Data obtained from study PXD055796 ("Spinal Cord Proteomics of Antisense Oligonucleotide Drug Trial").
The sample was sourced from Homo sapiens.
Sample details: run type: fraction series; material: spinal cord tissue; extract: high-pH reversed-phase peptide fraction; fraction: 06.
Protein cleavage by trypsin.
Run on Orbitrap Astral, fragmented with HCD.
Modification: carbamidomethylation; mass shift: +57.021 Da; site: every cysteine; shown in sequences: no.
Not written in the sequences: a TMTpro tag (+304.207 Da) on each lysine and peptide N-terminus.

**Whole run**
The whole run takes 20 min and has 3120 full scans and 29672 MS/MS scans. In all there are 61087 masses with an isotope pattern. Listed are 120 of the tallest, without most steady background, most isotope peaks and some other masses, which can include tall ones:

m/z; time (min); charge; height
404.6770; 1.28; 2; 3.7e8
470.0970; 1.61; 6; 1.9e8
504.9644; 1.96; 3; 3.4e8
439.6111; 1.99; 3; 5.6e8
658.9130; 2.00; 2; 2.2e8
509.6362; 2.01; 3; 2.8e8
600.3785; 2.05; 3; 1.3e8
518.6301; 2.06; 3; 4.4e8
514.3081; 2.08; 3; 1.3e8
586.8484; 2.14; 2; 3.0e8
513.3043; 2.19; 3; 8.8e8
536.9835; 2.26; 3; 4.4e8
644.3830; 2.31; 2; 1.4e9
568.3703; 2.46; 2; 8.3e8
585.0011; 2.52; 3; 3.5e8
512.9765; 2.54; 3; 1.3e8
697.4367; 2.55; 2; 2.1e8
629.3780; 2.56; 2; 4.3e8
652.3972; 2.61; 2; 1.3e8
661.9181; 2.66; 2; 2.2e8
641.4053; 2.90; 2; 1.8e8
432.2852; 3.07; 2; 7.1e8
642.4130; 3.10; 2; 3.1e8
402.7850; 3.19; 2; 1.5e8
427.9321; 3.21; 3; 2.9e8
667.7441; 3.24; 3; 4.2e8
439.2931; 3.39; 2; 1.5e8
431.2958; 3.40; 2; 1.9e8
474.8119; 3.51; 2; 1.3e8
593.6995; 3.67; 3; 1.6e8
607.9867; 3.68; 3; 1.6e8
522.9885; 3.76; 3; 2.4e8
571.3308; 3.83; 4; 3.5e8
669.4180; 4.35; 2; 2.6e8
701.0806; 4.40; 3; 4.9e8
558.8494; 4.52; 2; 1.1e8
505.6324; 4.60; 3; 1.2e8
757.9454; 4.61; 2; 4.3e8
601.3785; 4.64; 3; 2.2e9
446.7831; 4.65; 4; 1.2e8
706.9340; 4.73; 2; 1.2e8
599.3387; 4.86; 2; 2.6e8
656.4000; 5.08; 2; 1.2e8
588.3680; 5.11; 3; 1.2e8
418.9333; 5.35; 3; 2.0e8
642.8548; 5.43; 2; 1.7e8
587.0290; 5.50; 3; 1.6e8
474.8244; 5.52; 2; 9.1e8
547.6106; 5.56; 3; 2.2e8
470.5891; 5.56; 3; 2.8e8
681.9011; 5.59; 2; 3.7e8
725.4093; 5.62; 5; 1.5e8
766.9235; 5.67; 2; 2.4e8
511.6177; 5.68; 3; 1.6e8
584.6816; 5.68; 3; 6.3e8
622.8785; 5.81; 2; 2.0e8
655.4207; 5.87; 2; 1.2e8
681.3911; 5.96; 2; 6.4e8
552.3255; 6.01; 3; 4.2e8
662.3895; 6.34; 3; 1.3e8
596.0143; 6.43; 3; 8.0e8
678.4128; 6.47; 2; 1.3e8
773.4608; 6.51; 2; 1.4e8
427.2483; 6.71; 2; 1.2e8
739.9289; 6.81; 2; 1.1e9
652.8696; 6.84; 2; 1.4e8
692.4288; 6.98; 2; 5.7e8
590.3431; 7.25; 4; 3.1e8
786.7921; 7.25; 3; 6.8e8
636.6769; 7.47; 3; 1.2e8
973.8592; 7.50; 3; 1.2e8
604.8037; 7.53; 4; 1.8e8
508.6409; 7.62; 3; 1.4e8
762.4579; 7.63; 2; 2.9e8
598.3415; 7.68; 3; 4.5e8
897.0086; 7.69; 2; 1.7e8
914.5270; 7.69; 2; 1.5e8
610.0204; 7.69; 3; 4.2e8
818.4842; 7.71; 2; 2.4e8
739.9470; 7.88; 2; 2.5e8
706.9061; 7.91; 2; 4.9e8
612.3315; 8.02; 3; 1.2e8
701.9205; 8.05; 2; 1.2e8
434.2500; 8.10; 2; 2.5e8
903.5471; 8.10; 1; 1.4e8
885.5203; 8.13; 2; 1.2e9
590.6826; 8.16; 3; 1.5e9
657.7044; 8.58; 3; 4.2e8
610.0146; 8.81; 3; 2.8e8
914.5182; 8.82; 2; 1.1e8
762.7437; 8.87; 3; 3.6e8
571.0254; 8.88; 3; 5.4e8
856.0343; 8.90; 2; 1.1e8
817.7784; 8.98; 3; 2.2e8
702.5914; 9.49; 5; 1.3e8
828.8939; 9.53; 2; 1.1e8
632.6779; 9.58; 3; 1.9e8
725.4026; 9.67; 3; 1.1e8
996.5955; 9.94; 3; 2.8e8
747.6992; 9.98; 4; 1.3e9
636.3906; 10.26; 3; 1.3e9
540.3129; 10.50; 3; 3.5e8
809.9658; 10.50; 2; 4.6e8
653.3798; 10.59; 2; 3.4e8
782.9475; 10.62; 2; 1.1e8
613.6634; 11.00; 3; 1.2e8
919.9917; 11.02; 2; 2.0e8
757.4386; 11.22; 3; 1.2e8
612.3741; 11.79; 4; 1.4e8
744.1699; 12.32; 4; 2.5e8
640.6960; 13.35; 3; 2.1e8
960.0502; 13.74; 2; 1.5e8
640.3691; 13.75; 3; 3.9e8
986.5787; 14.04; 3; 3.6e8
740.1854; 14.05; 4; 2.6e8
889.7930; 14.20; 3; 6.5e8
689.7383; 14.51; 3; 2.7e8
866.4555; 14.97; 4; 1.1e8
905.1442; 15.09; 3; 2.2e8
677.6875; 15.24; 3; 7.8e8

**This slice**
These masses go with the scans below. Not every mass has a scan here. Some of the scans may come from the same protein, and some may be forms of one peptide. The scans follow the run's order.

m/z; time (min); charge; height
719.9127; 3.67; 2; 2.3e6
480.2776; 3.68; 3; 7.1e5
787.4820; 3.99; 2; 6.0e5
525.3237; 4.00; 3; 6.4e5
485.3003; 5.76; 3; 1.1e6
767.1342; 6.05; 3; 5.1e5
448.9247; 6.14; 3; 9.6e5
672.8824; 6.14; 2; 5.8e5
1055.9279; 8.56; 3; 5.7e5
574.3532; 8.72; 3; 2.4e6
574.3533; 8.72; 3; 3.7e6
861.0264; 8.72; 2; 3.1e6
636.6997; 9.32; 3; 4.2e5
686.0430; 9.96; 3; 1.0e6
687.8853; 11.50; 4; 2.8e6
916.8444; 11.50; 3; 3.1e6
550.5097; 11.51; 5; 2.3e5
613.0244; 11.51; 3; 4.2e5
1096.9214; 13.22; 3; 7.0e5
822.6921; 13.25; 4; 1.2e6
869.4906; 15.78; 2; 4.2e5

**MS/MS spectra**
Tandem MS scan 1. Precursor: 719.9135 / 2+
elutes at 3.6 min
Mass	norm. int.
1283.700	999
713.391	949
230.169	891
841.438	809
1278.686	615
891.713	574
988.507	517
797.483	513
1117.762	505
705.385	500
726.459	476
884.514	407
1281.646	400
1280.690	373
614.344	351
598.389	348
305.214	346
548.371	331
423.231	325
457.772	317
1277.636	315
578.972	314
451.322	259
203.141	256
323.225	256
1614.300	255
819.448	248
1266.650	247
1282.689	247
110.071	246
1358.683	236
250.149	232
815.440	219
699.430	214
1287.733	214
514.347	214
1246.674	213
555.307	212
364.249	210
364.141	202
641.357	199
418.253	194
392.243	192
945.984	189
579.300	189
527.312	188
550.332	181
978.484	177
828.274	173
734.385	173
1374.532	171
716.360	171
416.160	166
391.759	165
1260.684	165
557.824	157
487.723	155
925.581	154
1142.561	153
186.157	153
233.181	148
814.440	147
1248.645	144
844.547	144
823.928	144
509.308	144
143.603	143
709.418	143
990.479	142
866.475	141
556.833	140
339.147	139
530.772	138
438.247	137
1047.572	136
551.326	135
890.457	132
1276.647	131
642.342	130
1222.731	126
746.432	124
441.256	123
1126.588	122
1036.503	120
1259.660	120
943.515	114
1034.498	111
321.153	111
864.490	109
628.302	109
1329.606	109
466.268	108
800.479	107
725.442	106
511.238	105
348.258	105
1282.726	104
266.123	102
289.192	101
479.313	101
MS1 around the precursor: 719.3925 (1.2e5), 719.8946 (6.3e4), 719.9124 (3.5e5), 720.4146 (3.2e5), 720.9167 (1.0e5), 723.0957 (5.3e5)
Top hit: SYSAQFK
How sure: firm
Protein: Microtubule-associated protein 6 (MAP6, Q96JE9)
Assignments:
m/z 305.21: intact tag
m/z 364.25: a1
m/z 392.24: b1
m/z 451.32: y1
m/z 527.31: a2
m/z 555.31: b2
m/z 598.39: y2
m/z 614.34: a3
m/z 642.34: b3
m/z 709.42: y3-NH3
m/z 713.39: b4
m/z 726.46: y3
m/z 797.48: y4
m/z 841.44: b5
m/z 884.51: y5
m/z 988.51: b6
m/z 1047.57: y6

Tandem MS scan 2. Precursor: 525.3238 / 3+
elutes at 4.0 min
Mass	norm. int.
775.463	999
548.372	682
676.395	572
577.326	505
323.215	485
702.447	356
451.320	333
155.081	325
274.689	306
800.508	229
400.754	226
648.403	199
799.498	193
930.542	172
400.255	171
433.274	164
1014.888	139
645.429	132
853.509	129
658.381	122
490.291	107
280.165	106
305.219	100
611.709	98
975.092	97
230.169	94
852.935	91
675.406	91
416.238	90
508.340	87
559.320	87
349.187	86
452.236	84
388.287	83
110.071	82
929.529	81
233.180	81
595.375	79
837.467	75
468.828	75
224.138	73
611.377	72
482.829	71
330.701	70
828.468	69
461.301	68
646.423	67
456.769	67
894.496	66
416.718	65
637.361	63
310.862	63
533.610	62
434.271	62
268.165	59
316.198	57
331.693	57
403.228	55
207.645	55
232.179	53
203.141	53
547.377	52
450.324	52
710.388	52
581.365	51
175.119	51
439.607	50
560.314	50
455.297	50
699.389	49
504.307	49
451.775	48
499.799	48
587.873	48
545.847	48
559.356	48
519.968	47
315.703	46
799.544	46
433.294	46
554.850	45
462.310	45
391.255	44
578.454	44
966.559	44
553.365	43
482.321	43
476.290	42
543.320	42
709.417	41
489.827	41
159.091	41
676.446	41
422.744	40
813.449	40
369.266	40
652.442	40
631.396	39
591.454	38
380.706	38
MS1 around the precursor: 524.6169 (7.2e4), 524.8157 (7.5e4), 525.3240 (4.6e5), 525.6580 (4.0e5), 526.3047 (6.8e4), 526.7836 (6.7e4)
Top hit: QGSVVPGPPK
How sure: firm
Protein: Microtubule-associated protein 6 (MAP6, Q96JE9)
Assignments:
m/z 155.08: internal PG
m/z 274.69: y2^2
m/z 323.22: y3^2
m/z 349.19: internal PGPP
m/z 400.26: y5^2
m/z 433.27: b1
m/z 451.32: y1
m/z 490.29: b2
m/z 548.37: y2
m/z 559.32: b3-H2O
m/z 577.33: b3
m/z 645.43: y3
m/z 648.40: a4
m/z 658.38: b4-H2O
m/z 676.40: b4
m/z 702.45: y4
m/z 775.46: b5
m/z 799.50: y5
m/z 929.53: b7

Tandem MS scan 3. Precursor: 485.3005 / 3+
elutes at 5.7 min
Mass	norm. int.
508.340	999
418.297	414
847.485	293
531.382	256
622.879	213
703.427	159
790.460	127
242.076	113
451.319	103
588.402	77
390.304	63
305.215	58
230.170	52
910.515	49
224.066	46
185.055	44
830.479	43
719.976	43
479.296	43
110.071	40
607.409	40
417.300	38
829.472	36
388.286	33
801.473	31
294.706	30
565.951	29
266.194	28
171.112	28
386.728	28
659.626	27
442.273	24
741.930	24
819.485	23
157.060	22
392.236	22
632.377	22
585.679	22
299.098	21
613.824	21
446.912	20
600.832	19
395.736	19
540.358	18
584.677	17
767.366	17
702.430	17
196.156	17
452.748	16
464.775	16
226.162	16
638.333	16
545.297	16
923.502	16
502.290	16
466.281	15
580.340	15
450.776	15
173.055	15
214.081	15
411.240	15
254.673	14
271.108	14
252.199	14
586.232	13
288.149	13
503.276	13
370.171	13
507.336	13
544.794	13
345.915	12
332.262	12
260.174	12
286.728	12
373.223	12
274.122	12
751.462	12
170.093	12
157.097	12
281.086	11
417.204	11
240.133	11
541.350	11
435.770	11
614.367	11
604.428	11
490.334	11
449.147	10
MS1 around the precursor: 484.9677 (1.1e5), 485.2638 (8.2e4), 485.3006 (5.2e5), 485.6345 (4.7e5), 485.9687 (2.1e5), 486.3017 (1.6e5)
Top hit: LIGDSGVGK
How sure: tentative
Next best: ILGDSGVGK - tentative
Protein: Ras-related protein Rab-7a (RAB7A, P51149) (or a close relative)
Assignments, assuming the first:
m/z 157.10: internal GV
m/z 171.11: internal IG
m/z 173.06: internal GD
m/z 226.16: y1^2
m/z 254.67: y2^2
m/z 305.22: intact tag
m/z 390.30: a1
m/z 418.30: b1
m/z 451.32: y1
m/z 479.30: prec-H2O^3
m/z 508.34: y2
m/z 531.38: b2
m/z 588.40: b3
m/z 607.41: y3
m/z 703.43: b4
m/z 751.46: y5
m/z 790.46: b5
m/z 819.49: a6
m/z 829.47: b6-H2O
m/z 847.49: b6
m/z 923.50: y7

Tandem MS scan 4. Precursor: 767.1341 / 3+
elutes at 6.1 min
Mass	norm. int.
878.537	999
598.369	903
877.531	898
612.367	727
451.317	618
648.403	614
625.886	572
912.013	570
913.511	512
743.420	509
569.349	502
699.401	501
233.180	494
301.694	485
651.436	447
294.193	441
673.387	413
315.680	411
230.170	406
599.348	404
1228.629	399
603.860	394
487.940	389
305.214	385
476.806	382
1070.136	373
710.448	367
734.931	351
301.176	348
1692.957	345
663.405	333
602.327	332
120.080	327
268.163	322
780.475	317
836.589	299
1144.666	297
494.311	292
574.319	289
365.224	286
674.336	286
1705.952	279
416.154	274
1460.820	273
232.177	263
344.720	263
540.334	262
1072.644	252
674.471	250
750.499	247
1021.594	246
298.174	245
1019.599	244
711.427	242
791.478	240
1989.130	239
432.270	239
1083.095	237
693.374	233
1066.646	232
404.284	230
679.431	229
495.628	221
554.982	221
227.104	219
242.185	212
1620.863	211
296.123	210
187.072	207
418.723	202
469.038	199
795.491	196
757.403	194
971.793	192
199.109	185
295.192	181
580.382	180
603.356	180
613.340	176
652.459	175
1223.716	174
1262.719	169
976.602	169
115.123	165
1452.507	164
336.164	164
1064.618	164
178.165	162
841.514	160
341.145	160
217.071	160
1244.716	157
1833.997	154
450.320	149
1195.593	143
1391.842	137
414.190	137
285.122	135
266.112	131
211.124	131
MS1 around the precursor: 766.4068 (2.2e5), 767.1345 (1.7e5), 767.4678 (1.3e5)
Top hit: VKDQGSVVPESLK isolated at M+1
How sure: firm
Protein: Microtubule-associated protein 6 (MAP6, Q96JE9)
Assignments:
m/z 305.21: intact tag
m/z 404.28: b1
m/z 451.32: y1
m/z 540.33: b4^2
m/z 603.36: b6-H2O^2
m/z 603.86: b6-NH3^2
m/z 612.37: b6^2
m/z 651.44: y3
m/z 711.43: b8^2
m/z 780.48: y4
m/z 836.59: b2
m/z 877.53: y5
m/z 878.54: y5 13C
m/z 976.60: y6
m/z 1223.72: b6

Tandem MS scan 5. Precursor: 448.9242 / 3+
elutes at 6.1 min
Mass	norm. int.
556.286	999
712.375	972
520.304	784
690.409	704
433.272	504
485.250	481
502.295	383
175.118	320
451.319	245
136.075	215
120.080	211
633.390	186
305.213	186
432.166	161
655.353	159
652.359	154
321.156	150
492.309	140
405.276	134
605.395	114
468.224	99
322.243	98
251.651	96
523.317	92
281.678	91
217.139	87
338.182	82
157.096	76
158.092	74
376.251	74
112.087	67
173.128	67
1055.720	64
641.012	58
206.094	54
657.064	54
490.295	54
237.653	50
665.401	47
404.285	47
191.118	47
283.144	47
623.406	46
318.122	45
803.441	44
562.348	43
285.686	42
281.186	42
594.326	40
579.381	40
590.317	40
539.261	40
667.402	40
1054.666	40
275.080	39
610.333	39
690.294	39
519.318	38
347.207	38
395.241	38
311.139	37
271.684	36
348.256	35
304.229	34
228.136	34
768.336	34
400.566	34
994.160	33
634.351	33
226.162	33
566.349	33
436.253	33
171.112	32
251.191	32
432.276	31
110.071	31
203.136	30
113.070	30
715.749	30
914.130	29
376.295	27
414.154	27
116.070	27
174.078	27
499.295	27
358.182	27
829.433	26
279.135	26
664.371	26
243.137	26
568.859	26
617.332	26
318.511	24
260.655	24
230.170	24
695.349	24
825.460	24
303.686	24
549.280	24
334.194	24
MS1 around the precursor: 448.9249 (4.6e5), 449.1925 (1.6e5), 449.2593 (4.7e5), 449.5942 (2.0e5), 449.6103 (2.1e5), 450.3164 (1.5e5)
Top hit: QSLGVAFYR
How sure: firm
Protein: Ras-related protein Rab-7a (RAB7A, P51149)
Assignments:
m/z 112.09: immonium R-NH3
m/z 120.08: immonium F
m/z 136.08: immonium Y
m/z 157.10: internal GV
m/z 158.09: y1-NH3
m/z 171.11: internal LG
m/z 175.12: y1
m/z 228.14: internal GVA
m/z 283.14: internal FY-CO
m/z 305.21: intact tag
m/z 311.14: internal FY
m/z 321.16: y2-NH3
m/z 338.18: y2
m/z 405.28: a1
m/z 433.27: b1
m/z 468.22: y3-NH3
m/z 485.25: y3
m/z 492.31: a2
m/z 502.30: b2-H2O
m/z 520.30: b2
m/z 539.26: y4-NH3
m/z 556.29: y4
m/z 605.40: a3
m/z 633.39: b3
m/z 655.35: y5
m/z 690.41: b4
m/z 695.35: y6-NH3
m/z 712.38: y6
m/z 825.46: y7

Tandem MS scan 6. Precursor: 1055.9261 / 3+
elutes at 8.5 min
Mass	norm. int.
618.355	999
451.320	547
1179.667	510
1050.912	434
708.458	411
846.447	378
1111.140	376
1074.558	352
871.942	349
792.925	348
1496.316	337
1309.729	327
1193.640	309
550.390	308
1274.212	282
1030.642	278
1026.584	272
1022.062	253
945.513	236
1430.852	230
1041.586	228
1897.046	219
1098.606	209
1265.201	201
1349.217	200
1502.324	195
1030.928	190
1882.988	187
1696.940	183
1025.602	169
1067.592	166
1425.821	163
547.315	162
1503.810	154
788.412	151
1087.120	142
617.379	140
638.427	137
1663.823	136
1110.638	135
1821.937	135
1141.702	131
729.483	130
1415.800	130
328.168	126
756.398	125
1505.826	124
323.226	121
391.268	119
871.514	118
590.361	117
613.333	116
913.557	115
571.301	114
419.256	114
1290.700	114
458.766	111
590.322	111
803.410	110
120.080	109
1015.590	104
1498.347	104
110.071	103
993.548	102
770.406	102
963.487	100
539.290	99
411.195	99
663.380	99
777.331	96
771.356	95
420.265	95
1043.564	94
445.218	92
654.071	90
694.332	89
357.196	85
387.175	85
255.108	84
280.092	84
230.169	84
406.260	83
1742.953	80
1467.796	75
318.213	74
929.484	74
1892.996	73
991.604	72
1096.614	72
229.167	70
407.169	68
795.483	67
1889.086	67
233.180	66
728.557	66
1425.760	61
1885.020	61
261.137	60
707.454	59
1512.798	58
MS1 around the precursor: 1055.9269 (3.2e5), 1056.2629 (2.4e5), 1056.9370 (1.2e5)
Top hit: NQAPMVPAPVKDEGPMVSASVK isolated at M+1
How sure: firm
Protein: Microtubule-associated protein 6 (MAP6, Q96JE9)
Assignments:
m/z 328.17: internal PMV
m/z 391.27: a1
m/z 419.26: b1
m/z 451.32: y1
m/z 547.32: b2
m/z 550.39: y2
m/z 590.36: a3
m/z 618.36: b3
m/z 708.46: y4
m/z 795.48: y5
m/z 846.45: b5
m/z 871.51: b11^2
m/z 945.51: b6
m/z 993.55: b13^2
m/z 1022.06: b14^2
m/z 1025.60: y7
m/z 1026.58: y14^2
m/z 1110.64: y16^2
m/z 1111.14: y16^2 13C
m/z 1179.67: y9
m/z 1193.64: b9-NH3
m/z 1265.20: y19-H2O^2
m/z 1274.21: y19^2
m/z 1290.70: y10-H2O
m/z 1309.73: b10
m/z 1349.22: b21-NH3^2

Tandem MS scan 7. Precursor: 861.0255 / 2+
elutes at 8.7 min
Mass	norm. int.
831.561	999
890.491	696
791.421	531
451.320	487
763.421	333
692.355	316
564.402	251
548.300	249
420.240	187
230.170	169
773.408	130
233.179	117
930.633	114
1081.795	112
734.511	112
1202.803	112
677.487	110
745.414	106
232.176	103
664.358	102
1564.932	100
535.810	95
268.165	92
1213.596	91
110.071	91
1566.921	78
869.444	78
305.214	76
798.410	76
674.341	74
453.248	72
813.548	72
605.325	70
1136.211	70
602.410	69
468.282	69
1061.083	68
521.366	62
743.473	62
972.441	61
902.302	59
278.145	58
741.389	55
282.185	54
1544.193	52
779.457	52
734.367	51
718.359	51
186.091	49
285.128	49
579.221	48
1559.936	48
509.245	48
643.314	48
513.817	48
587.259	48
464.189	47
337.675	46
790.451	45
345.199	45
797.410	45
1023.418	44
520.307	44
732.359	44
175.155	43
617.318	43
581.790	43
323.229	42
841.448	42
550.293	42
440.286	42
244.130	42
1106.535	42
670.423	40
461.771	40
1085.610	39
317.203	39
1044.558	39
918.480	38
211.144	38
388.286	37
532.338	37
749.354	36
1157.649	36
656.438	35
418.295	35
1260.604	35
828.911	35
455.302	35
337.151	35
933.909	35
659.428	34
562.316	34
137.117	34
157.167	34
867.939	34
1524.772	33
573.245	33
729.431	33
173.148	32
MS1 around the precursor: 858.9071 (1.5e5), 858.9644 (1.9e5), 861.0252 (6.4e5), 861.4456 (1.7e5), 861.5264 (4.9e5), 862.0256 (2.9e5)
Top hit: DQGSVVPGLLK
How sure: firm
Protein: Microtubule-associated protein 6 (MAP6, Q96JE9)
Assignments:
m/z 244.13: internal GSV
m/z 268.17: internal PGL
m/z 305.21: intact tag
m/z 420.24: b1
m/z 451.32: y1
m/z 520.31: a2
m/z 548.30: b2
m/z 564.40: y2
m/z 605.33: b3
m/z 664.36: a4
m/z 674.34: b4-H2O
m/z 677.49: y3
m/z 692.36: b4
m/z 734.51: y4
m/z 773.41: b5-H2O
m/z 791.42: b5
m/z 831.56: y5
m/z 890.49: b6
m/z 930.63: y6
m/z 1044.56: b8
m/z 1157.65: b9

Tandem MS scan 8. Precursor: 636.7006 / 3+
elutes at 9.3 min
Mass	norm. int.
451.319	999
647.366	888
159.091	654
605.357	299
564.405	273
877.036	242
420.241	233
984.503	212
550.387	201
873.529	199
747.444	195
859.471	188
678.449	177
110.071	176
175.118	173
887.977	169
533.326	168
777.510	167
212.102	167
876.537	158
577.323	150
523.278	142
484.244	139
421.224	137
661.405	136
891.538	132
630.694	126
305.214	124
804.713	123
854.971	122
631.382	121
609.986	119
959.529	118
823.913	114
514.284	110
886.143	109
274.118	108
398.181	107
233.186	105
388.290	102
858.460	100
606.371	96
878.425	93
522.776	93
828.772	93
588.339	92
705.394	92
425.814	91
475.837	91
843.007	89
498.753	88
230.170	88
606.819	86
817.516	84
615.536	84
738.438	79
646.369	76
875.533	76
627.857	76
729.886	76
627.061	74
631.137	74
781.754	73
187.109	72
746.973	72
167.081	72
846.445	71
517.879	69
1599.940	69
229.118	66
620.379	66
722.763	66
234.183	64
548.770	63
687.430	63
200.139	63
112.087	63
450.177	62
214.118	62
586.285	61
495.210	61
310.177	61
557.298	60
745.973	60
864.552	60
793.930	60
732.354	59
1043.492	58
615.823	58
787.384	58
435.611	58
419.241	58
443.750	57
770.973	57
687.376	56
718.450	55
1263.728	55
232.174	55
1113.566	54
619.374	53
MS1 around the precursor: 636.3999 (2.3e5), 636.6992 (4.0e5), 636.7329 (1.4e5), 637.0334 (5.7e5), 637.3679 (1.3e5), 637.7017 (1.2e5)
Top hit: N[Deamidated]INPNWSVNIK
How sure: firm
Protein: Serine/threonine-protein kinase DCLK2 (DCLK2, Q8N568)
Assignments:
m/z 159.09: immonium W
m/z 305.21: intact tag
m/z 398.18: internal PNW
m/z 420.24: b1
m/z 451.32: y1
m/z 533.33: b2
m/z 564.41: y2
m/z 619.37: a3
m/z 630.69: prec-H2O^3
m/z 647.37: b3
m/z 678.45: y3
m/z 777.51: y4
m/z 858.46: b5
m/z 864.55: y5
m/z 1113.57: b7-H2O

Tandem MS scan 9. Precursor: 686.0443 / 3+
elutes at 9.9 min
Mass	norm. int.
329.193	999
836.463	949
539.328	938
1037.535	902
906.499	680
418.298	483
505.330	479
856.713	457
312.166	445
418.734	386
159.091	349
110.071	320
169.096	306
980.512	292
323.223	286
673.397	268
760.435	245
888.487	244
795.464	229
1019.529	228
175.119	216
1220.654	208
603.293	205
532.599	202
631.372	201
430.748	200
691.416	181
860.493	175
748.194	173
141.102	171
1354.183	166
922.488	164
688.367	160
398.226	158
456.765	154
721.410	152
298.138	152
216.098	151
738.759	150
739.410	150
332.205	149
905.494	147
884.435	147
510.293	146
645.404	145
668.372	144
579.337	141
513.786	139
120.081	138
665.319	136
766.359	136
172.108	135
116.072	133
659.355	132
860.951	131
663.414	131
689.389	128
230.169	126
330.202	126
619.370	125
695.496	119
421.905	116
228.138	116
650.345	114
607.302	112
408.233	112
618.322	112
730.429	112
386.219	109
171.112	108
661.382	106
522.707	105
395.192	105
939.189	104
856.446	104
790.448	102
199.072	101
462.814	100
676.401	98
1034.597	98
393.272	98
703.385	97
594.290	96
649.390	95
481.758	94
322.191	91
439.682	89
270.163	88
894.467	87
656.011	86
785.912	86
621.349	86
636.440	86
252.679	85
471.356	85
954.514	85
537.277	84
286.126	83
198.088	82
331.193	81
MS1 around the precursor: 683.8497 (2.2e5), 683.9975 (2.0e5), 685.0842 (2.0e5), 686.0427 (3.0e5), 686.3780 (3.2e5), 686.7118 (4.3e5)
Top hit: LSWSQLGGSPAEPIPGR
How sure: firm
Protein: Basal cell adhesion molecule (BCAM, P50895)
Assignments:
m/z 141.10: internal PA-CO
m/z 159.09: immonium W
m/z 169.10: internal PA
m/z 171.11: internal LG
m/z 175.12: y1
m/z 198.09: internal SQ-H2O
m/z 216.10: internal SQ
m/z 298.14: internal PAE
m/z 312.17: y3-NH3
m/z 329.19: y3
m/z 395.19: internal PAEP
m/z 418.30: b1
m/z 418.73: y8^2
m/z 481.76: y10-H2O^2
m/z 505.33: b2
m/z 539.33: y5
m/z 663.41: a3
m/z 668.37: y6
m/z 673.40: b3-H2O
m/z 691.42: b3
m/z 739.41: y7
m/z 760.44: b4-H2O
m/z 836.46: y8
m/z 888.49: b5-H2O
m/z 906.50: b5
m/z 980.51: y10
m/z 1019.53: y11-H2O
m/z 1037.54: y11
m/z 1220.65: b9

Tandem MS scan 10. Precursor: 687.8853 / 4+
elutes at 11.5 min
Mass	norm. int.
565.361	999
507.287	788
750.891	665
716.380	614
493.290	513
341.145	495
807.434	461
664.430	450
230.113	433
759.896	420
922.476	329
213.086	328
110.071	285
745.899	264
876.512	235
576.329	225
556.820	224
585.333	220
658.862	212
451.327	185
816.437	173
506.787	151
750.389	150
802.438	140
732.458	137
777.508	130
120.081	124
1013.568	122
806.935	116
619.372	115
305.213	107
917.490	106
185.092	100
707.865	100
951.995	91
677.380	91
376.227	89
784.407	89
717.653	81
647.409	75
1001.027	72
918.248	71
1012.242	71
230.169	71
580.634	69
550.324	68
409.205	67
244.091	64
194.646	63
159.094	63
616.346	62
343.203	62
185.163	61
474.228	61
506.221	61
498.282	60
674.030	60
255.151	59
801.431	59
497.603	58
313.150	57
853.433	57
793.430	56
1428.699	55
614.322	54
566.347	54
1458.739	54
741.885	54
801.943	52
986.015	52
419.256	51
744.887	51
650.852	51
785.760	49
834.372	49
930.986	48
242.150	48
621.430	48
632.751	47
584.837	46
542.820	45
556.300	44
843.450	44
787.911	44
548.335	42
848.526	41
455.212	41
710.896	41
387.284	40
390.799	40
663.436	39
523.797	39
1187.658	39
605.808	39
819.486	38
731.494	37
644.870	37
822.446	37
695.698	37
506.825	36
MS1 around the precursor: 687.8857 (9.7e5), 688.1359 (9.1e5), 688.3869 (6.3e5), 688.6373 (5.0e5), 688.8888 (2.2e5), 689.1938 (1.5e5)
Top hit: NLSLSGHVGFDSLPDQLVNK
How sure: firm
Protein: Septin-11 (SEPTIN11, Q9NVA2)
Assignments:
m/z 110.07: immonium H
m/z 120.08: immonium F
m/z 185.09: internal PD-CO
m/z 213.09: internal PD
m/z 242.15: internal QL
m/z 244.09: internal DQ
m/z 305.21: intact tag
m/z 341.15: internal PDQ
m/z 419.26: b1
m/z 498.28: b7-H2O^2
m/z 507.29: b7^2
m/z 548.34: y2-NH3
m/z 550.32: y7-H2O^2
m/z 556.82: b8^2
m/z 565.36: y2
m/z 576.33: b9-H2O^2
m/z 585.33: b9^2
m/z 619.37: b3
m/z 647.41: y3-NH3
m/z 658.86: b10^2
m/z 664.43: y3
m/z 707.87: b11-NH3^2
m/z 716.38: b11^2
m/z 732.46: b4
m/z 750.89: b12-H2O^2
m/z 759.90: b12^2
m/z 777.51: y4
m/z 807.43: b13-H2O^2
m/z 816.44: b13^2
m/z 819.49: b5
m/z 876.51: b6
m/z 922.48: b15^2
m/z 1013.57: b7

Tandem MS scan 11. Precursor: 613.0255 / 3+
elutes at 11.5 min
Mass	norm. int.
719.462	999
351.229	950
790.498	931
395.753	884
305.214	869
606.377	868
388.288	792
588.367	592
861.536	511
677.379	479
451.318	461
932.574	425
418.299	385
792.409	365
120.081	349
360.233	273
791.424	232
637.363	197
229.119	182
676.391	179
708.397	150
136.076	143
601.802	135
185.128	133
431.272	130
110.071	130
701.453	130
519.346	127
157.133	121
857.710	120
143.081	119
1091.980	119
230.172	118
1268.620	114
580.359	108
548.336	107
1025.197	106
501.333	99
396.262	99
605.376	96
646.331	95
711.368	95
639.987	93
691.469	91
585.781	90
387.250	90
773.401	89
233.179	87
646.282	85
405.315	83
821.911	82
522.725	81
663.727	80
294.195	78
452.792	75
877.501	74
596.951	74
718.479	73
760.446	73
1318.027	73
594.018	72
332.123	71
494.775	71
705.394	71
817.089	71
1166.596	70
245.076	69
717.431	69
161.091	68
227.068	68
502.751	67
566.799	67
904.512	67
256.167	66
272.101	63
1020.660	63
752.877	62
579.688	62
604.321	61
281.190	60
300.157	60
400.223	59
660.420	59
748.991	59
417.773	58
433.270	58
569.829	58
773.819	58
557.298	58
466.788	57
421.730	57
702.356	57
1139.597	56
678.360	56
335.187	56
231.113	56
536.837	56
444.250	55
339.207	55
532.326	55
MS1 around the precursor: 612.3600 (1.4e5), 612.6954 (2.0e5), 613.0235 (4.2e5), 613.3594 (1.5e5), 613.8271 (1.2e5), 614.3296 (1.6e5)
Top hit: LTSLAAALDEN[Ammonia-loss]K
How sure: fair
Protein: Mitochondrial proton/calcium exchanger protein (LETM1, O95202), if the peptide is right
Assignments:
m/z 256.17: internal LAA
m/z 300.16: internal ALD
m/z 305.21: intact tag
m/z 418.30: b1
m/z 451.32: y1
m/z 501.33: b2-H2O
m/z 519.35: b2
m/z 548.34: y2
m/z 588.37: b3-H2O
m/z 606.38: b3
m/z 677.38: y3
m/z 691.47: a4
m/z 701.45: b4-H2O
m/z 719.46: b4
m/z 790.50: b5
m/z 792.41: y4
m/z 861.54: b6
m/z 932.57: b7

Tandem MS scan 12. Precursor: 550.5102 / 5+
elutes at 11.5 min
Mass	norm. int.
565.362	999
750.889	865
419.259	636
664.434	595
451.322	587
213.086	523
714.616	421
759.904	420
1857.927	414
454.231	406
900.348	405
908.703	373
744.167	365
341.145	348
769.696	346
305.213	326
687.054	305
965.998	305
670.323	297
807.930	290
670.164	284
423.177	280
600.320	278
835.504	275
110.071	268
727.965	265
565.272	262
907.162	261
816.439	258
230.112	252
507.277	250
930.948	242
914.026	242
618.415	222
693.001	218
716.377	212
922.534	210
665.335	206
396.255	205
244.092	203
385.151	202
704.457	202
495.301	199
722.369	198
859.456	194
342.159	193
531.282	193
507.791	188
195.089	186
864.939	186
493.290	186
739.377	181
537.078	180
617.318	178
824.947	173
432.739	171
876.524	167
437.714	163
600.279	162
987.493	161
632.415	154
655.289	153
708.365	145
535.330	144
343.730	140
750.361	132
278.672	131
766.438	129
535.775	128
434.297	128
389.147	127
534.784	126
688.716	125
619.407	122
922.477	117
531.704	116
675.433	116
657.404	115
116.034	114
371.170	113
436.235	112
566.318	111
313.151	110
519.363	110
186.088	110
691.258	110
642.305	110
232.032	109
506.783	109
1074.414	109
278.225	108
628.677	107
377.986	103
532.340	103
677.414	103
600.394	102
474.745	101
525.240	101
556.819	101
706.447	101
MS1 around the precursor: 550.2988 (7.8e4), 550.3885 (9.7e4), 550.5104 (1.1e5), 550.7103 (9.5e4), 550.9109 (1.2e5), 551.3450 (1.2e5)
Same neutral mass as scan 10, in a different charge state and at about the same time. Recurring here: that scan's b6, b8^2, b11^2, b12^2, b13^2, b15^2, y2 and y3.
Top hit: NLSLSGHVGFDSLPDQLVNK
How sure: firm
Protein: Septin-11 (SEPTIN11, Q9NVA2)
Assignments:
m/z 110.07: immonium H
m/z 305.21: intact tag
m/z 341.15: internal PDQ
m/z 419.26: b1
m/z 434.30: y1-NH3
m/z 451.32: y1
m/z 454.23: internal LPDQ
m/z 532.34: b2
m/z 556.82: b8^2
m/z 565.36: y2
m/z 664.43: y3
m/z 716.38: b11^2
m/z 750.89: b12-H2O^2
m/z 759.90: b12^2
m/z 807.93: b13-NH3^2
m/z 816.44: b13^2
m/z 876.52: b6
m/z 922.48: b15^2

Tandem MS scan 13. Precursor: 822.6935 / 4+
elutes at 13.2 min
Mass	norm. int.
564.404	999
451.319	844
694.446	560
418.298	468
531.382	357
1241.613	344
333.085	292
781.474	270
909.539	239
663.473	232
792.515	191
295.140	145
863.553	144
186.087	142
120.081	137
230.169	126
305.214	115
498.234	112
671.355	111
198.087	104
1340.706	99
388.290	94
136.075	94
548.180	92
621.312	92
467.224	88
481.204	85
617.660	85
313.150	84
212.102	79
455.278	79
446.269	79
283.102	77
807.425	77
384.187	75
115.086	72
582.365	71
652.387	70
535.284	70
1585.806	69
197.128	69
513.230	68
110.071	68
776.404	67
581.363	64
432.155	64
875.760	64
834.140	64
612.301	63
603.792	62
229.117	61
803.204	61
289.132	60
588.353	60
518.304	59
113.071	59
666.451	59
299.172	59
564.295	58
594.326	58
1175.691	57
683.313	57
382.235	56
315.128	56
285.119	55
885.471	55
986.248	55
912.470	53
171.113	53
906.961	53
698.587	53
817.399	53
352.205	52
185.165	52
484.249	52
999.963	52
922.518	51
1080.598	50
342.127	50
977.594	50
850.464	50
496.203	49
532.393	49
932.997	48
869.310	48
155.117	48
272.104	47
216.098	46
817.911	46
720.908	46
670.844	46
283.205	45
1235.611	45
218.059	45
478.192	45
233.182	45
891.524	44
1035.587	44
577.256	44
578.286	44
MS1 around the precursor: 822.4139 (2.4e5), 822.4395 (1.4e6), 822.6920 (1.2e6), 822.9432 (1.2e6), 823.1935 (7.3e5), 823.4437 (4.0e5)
Top hit: ILYSQCGDVMRALGQN[Deamidated]PTNAEVLK isolated at M+1
How sure: tentative
Next best: ILYSQCGDVMRALGQNPTNAEVLK isolated at M+2 - speculative; ILYSQCGDVMRALGQ[Deamidated]NPTNAEVLK isolated at M+1 - speculative
Protein: Myosin light polypeptide 6 (MYL6, P60660) (or a close relative)
Assignments, assuming the first:
m/z 136.08: immonium Y
m/z 171.11: internal LG
m/z 186.09: internal GQ
m/z 198.09: internal SQ-H2O
m/z 216.10: internal SQ
m/z 218.06: internal CG
m/z 229.12: internal EV
m/z 295.14: internal PTN-H2O
m/z 299.17: internal LGQ
m/z 305.21: intact tag
m/z 313.15: internal PTN
m/z 315.13: internal NAE
m/z 333.09: internal CGD
m/z 384.19: internal PTNA
m/z 418.30: b1
m/z 432.16: internal CGDV
m/z 451.32: y1
m/z 513.23: internal PTNAE
m/z 531.38: b2
m/z 564.40: y2
m/z 588.35: y8^2
m/z 612.30: internal PTNAEV
m/z 663.47: y3
m/z 666.45: a3
m/z 694.45: b3
m/z 781.47: b4
m/z 792.52: y4
m/z 863.55: y5
m/z 891.52: b5-H2O
m/z 909.54: b5
m/z 977.59: y6
m/z 1175.69: y8
m/z 1241.61: b8

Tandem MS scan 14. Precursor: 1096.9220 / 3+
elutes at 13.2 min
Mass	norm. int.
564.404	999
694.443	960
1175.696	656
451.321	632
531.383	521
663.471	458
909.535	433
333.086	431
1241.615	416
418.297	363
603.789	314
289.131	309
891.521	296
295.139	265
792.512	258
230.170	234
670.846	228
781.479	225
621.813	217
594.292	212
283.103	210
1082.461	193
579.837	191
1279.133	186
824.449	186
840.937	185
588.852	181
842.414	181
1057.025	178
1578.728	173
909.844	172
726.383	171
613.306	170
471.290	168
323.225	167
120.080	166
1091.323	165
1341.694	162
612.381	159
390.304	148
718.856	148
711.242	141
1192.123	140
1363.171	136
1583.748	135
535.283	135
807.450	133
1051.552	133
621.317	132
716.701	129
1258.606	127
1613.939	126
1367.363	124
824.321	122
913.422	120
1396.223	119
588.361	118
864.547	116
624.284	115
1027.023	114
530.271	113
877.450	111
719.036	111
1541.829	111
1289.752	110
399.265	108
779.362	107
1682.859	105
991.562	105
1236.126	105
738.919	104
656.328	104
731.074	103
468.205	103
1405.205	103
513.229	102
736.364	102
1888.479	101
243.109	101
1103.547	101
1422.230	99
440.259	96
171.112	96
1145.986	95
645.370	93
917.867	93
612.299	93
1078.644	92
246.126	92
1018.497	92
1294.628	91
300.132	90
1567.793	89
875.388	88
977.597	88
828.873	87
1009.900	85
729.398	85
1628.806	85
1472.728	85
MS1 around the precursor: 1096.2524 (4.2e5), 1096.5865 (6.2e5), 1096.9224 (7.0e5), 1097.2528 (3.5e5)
Top hit: ILYSQCGDVMRALGQ[Deamidated]NPTNAEVLK isolated at M+2
How sure: tentative
Next best: ILYSQCGDVMRALGQN[Deamidated]PTNAEVLK isolated at M+2 - tentative; ILYSQCGDVMRALGQNPTNAEVLK isolated at M+3 - speculative
Protein: Myosin light polypeptide 6 (MYL6, P60660) (or a close relative)
Assignments, assuming the first:
m/z 171.11: internal LG
m/z 333.09: internal CGD
m/z 390.30: a1
m/z 418.30: b1
m/z 451.32: y1
m/z 513.23: internal PTNAE
m/z 531.38: b2
m/z 564.40: y2
m/z 579.84: y8-NH3^2
m/z 612.30: internal PTNAEV
m/z 613.31: internal PTNAEV 13C
m/z 645.37: y9^2
m/z 663.47: y3
m/z 694.44: b3
m/z 729.40: y11-H2O^2
m/z 781.48: b4
m/z 792.51: y4
m/z 840.94: b12-H2O^2
m/z 891.52: b5-H2O
m/z 909.54: b5
m/z 977.60: y6
m/z 1051.55: b6-H2O
m/z 1078.64: y7
m/z 1175.70: y8
m/z 1241.62: b8
m/z 1289.75: y9

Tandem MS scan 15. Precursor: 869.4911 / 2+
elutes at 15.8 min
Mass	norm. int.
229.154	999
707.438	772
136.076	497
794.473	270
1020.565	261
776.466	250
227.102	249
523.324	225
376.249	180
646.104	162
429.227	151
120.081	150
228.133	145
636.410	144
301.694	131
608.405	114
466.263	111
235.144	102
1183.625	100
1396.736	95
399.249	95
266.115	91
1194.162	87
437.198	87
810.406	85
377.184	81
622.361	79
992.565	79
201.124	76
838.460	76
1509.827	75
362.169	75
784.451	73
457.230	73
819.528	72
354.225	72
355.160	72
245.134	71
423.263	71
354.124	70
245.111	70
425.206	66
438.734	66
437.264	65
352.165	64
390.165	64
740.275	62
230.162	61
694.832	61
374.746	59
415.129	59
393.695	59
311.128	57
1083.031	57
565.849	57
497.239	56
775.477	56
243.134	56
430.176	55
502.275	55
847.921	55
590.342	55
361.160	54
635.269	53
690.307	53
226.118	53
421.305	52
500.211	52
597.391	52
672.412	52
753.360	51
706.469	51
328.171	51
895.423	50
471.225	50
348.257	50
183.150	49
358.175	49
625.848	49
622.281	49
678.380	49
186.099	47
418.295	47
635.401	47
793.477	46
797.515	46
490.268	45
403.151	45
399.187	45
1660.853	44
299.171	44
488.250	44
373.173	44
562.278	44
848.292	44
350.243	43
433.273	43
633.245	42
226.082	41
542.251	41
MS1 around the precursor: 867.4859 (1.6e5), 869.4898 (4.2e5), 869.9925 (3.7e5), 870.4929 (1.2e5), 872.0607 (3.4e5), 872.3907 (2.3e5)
Top hit: AFLASPEYVNLPI
How sure: firm
Protein: Glutathione S-transferase P (GSTP1, P09211)
Assignments:
m/z 120.08: immonium F
m/z 136.08: immonium Y
m/z 227.10: internal PE
m/z 228.13: internal NL
m/z 229.15: y2
m/z 348.26: a1
m/z 376.25: b1
m/z 377.18: internal YVN
m/z 390.17: internal PEY
m/z 490.27: internal YVNL
m/z 523.32: b2
m/z 608.41: a3
m/z 636.41: b3
m/z 707.44: b4
m/z 776.47: b5-H2O
m/z 794.47: b5
m/z 992.57: a7
m/z 1020.57: b7
m/z 1183.63: b8
m/z 1396.74: b10
m/z 1509.83: b11

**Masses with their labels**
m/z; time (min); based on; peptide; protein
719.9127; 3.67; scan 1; SYSAQFK; MAP6
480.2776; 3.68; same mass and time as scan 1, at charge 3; SYSAQFK; MAP6
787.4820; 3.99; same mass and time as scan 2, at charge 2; QGSVVPGPPK; MAP6
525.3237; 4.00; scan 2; QGSVVPGPPK; MAP6
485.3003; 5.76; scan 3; LIGDSGVGK (I or L uncertain); RAB7A (or a close relative)
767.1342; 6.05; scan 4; VKDQGSVVPESLK isolated at M+1; MAP6
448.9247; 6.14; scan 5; QSLGVAFYR; RAB7A
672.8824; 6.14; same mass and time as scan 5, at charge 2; QSLGVAFYR; RAB7A
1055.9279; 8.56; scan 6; NQAPMVPAPVKDEGPMVSASVK isolated at M+1; MAP6
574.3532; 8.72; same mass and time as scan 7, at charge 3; DQGSVVPGLLK; MAP6
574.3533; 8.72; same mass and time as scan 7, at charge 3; DQGSVVPGLLK; MAP6
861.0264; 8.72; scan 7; DQGSVVPGLLK; MAP6
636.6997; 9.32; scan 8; N[Deamidated]INPNWSVNIK; DCLK2
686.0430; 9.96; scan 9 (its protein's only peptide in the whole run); LSWSQLGGSPAEPIPGR; BCAM (rests on one peptide)
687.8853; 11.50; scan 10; NLSLSGHVGFDSLPDQLVNK; SEPTIN11
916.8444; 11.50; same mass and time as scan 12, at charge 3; NLSLSGHVGFDSLPDQLVNK; SEPTIN11
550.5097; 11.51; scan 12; NLSLSGHVGFDSLPDQLVNK; SEPTIN11
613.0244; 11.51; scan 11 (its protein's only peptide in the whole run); LTSLAAALDEN[Ammonia-loss]K (uncertain); LETM1, if the peptide is right (rests on one peptide)
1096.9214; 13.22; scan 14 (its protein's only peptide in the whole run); ILYSQCGDVMRALGQ[Deamidated]NPTNAEVLK isolated at M+2 (uncertain); MYL6 (or a close relative) (rests on one peptide)
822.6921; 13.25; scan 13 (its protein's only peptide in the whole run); ILYSQCGDVMRALGQN[Deamidated]PTNAEVLK isolated at M+1 (uncertain); MYL6 (or a close relative) (rests on one peptide)
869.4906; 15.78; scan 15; AFLASPEYVNLPI; GSTP1

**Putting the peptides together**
- Scans 1, 2, 4, 6 and 7: 5 peptides of Microtubule-associated protein 6 (MAP6, Q96JE9). These scans cover residues 335-341, 462-472, 485-494, 548-560 and 572-593 of its 813 residues.
- Scans 3 and 5: 2 peptides of Ras-related protein Rab-7a (RAB7A, P51149). These scans cover residues 13-21 and 71-79 of its 207 residues. 1 of the peptides could also come from a close relative.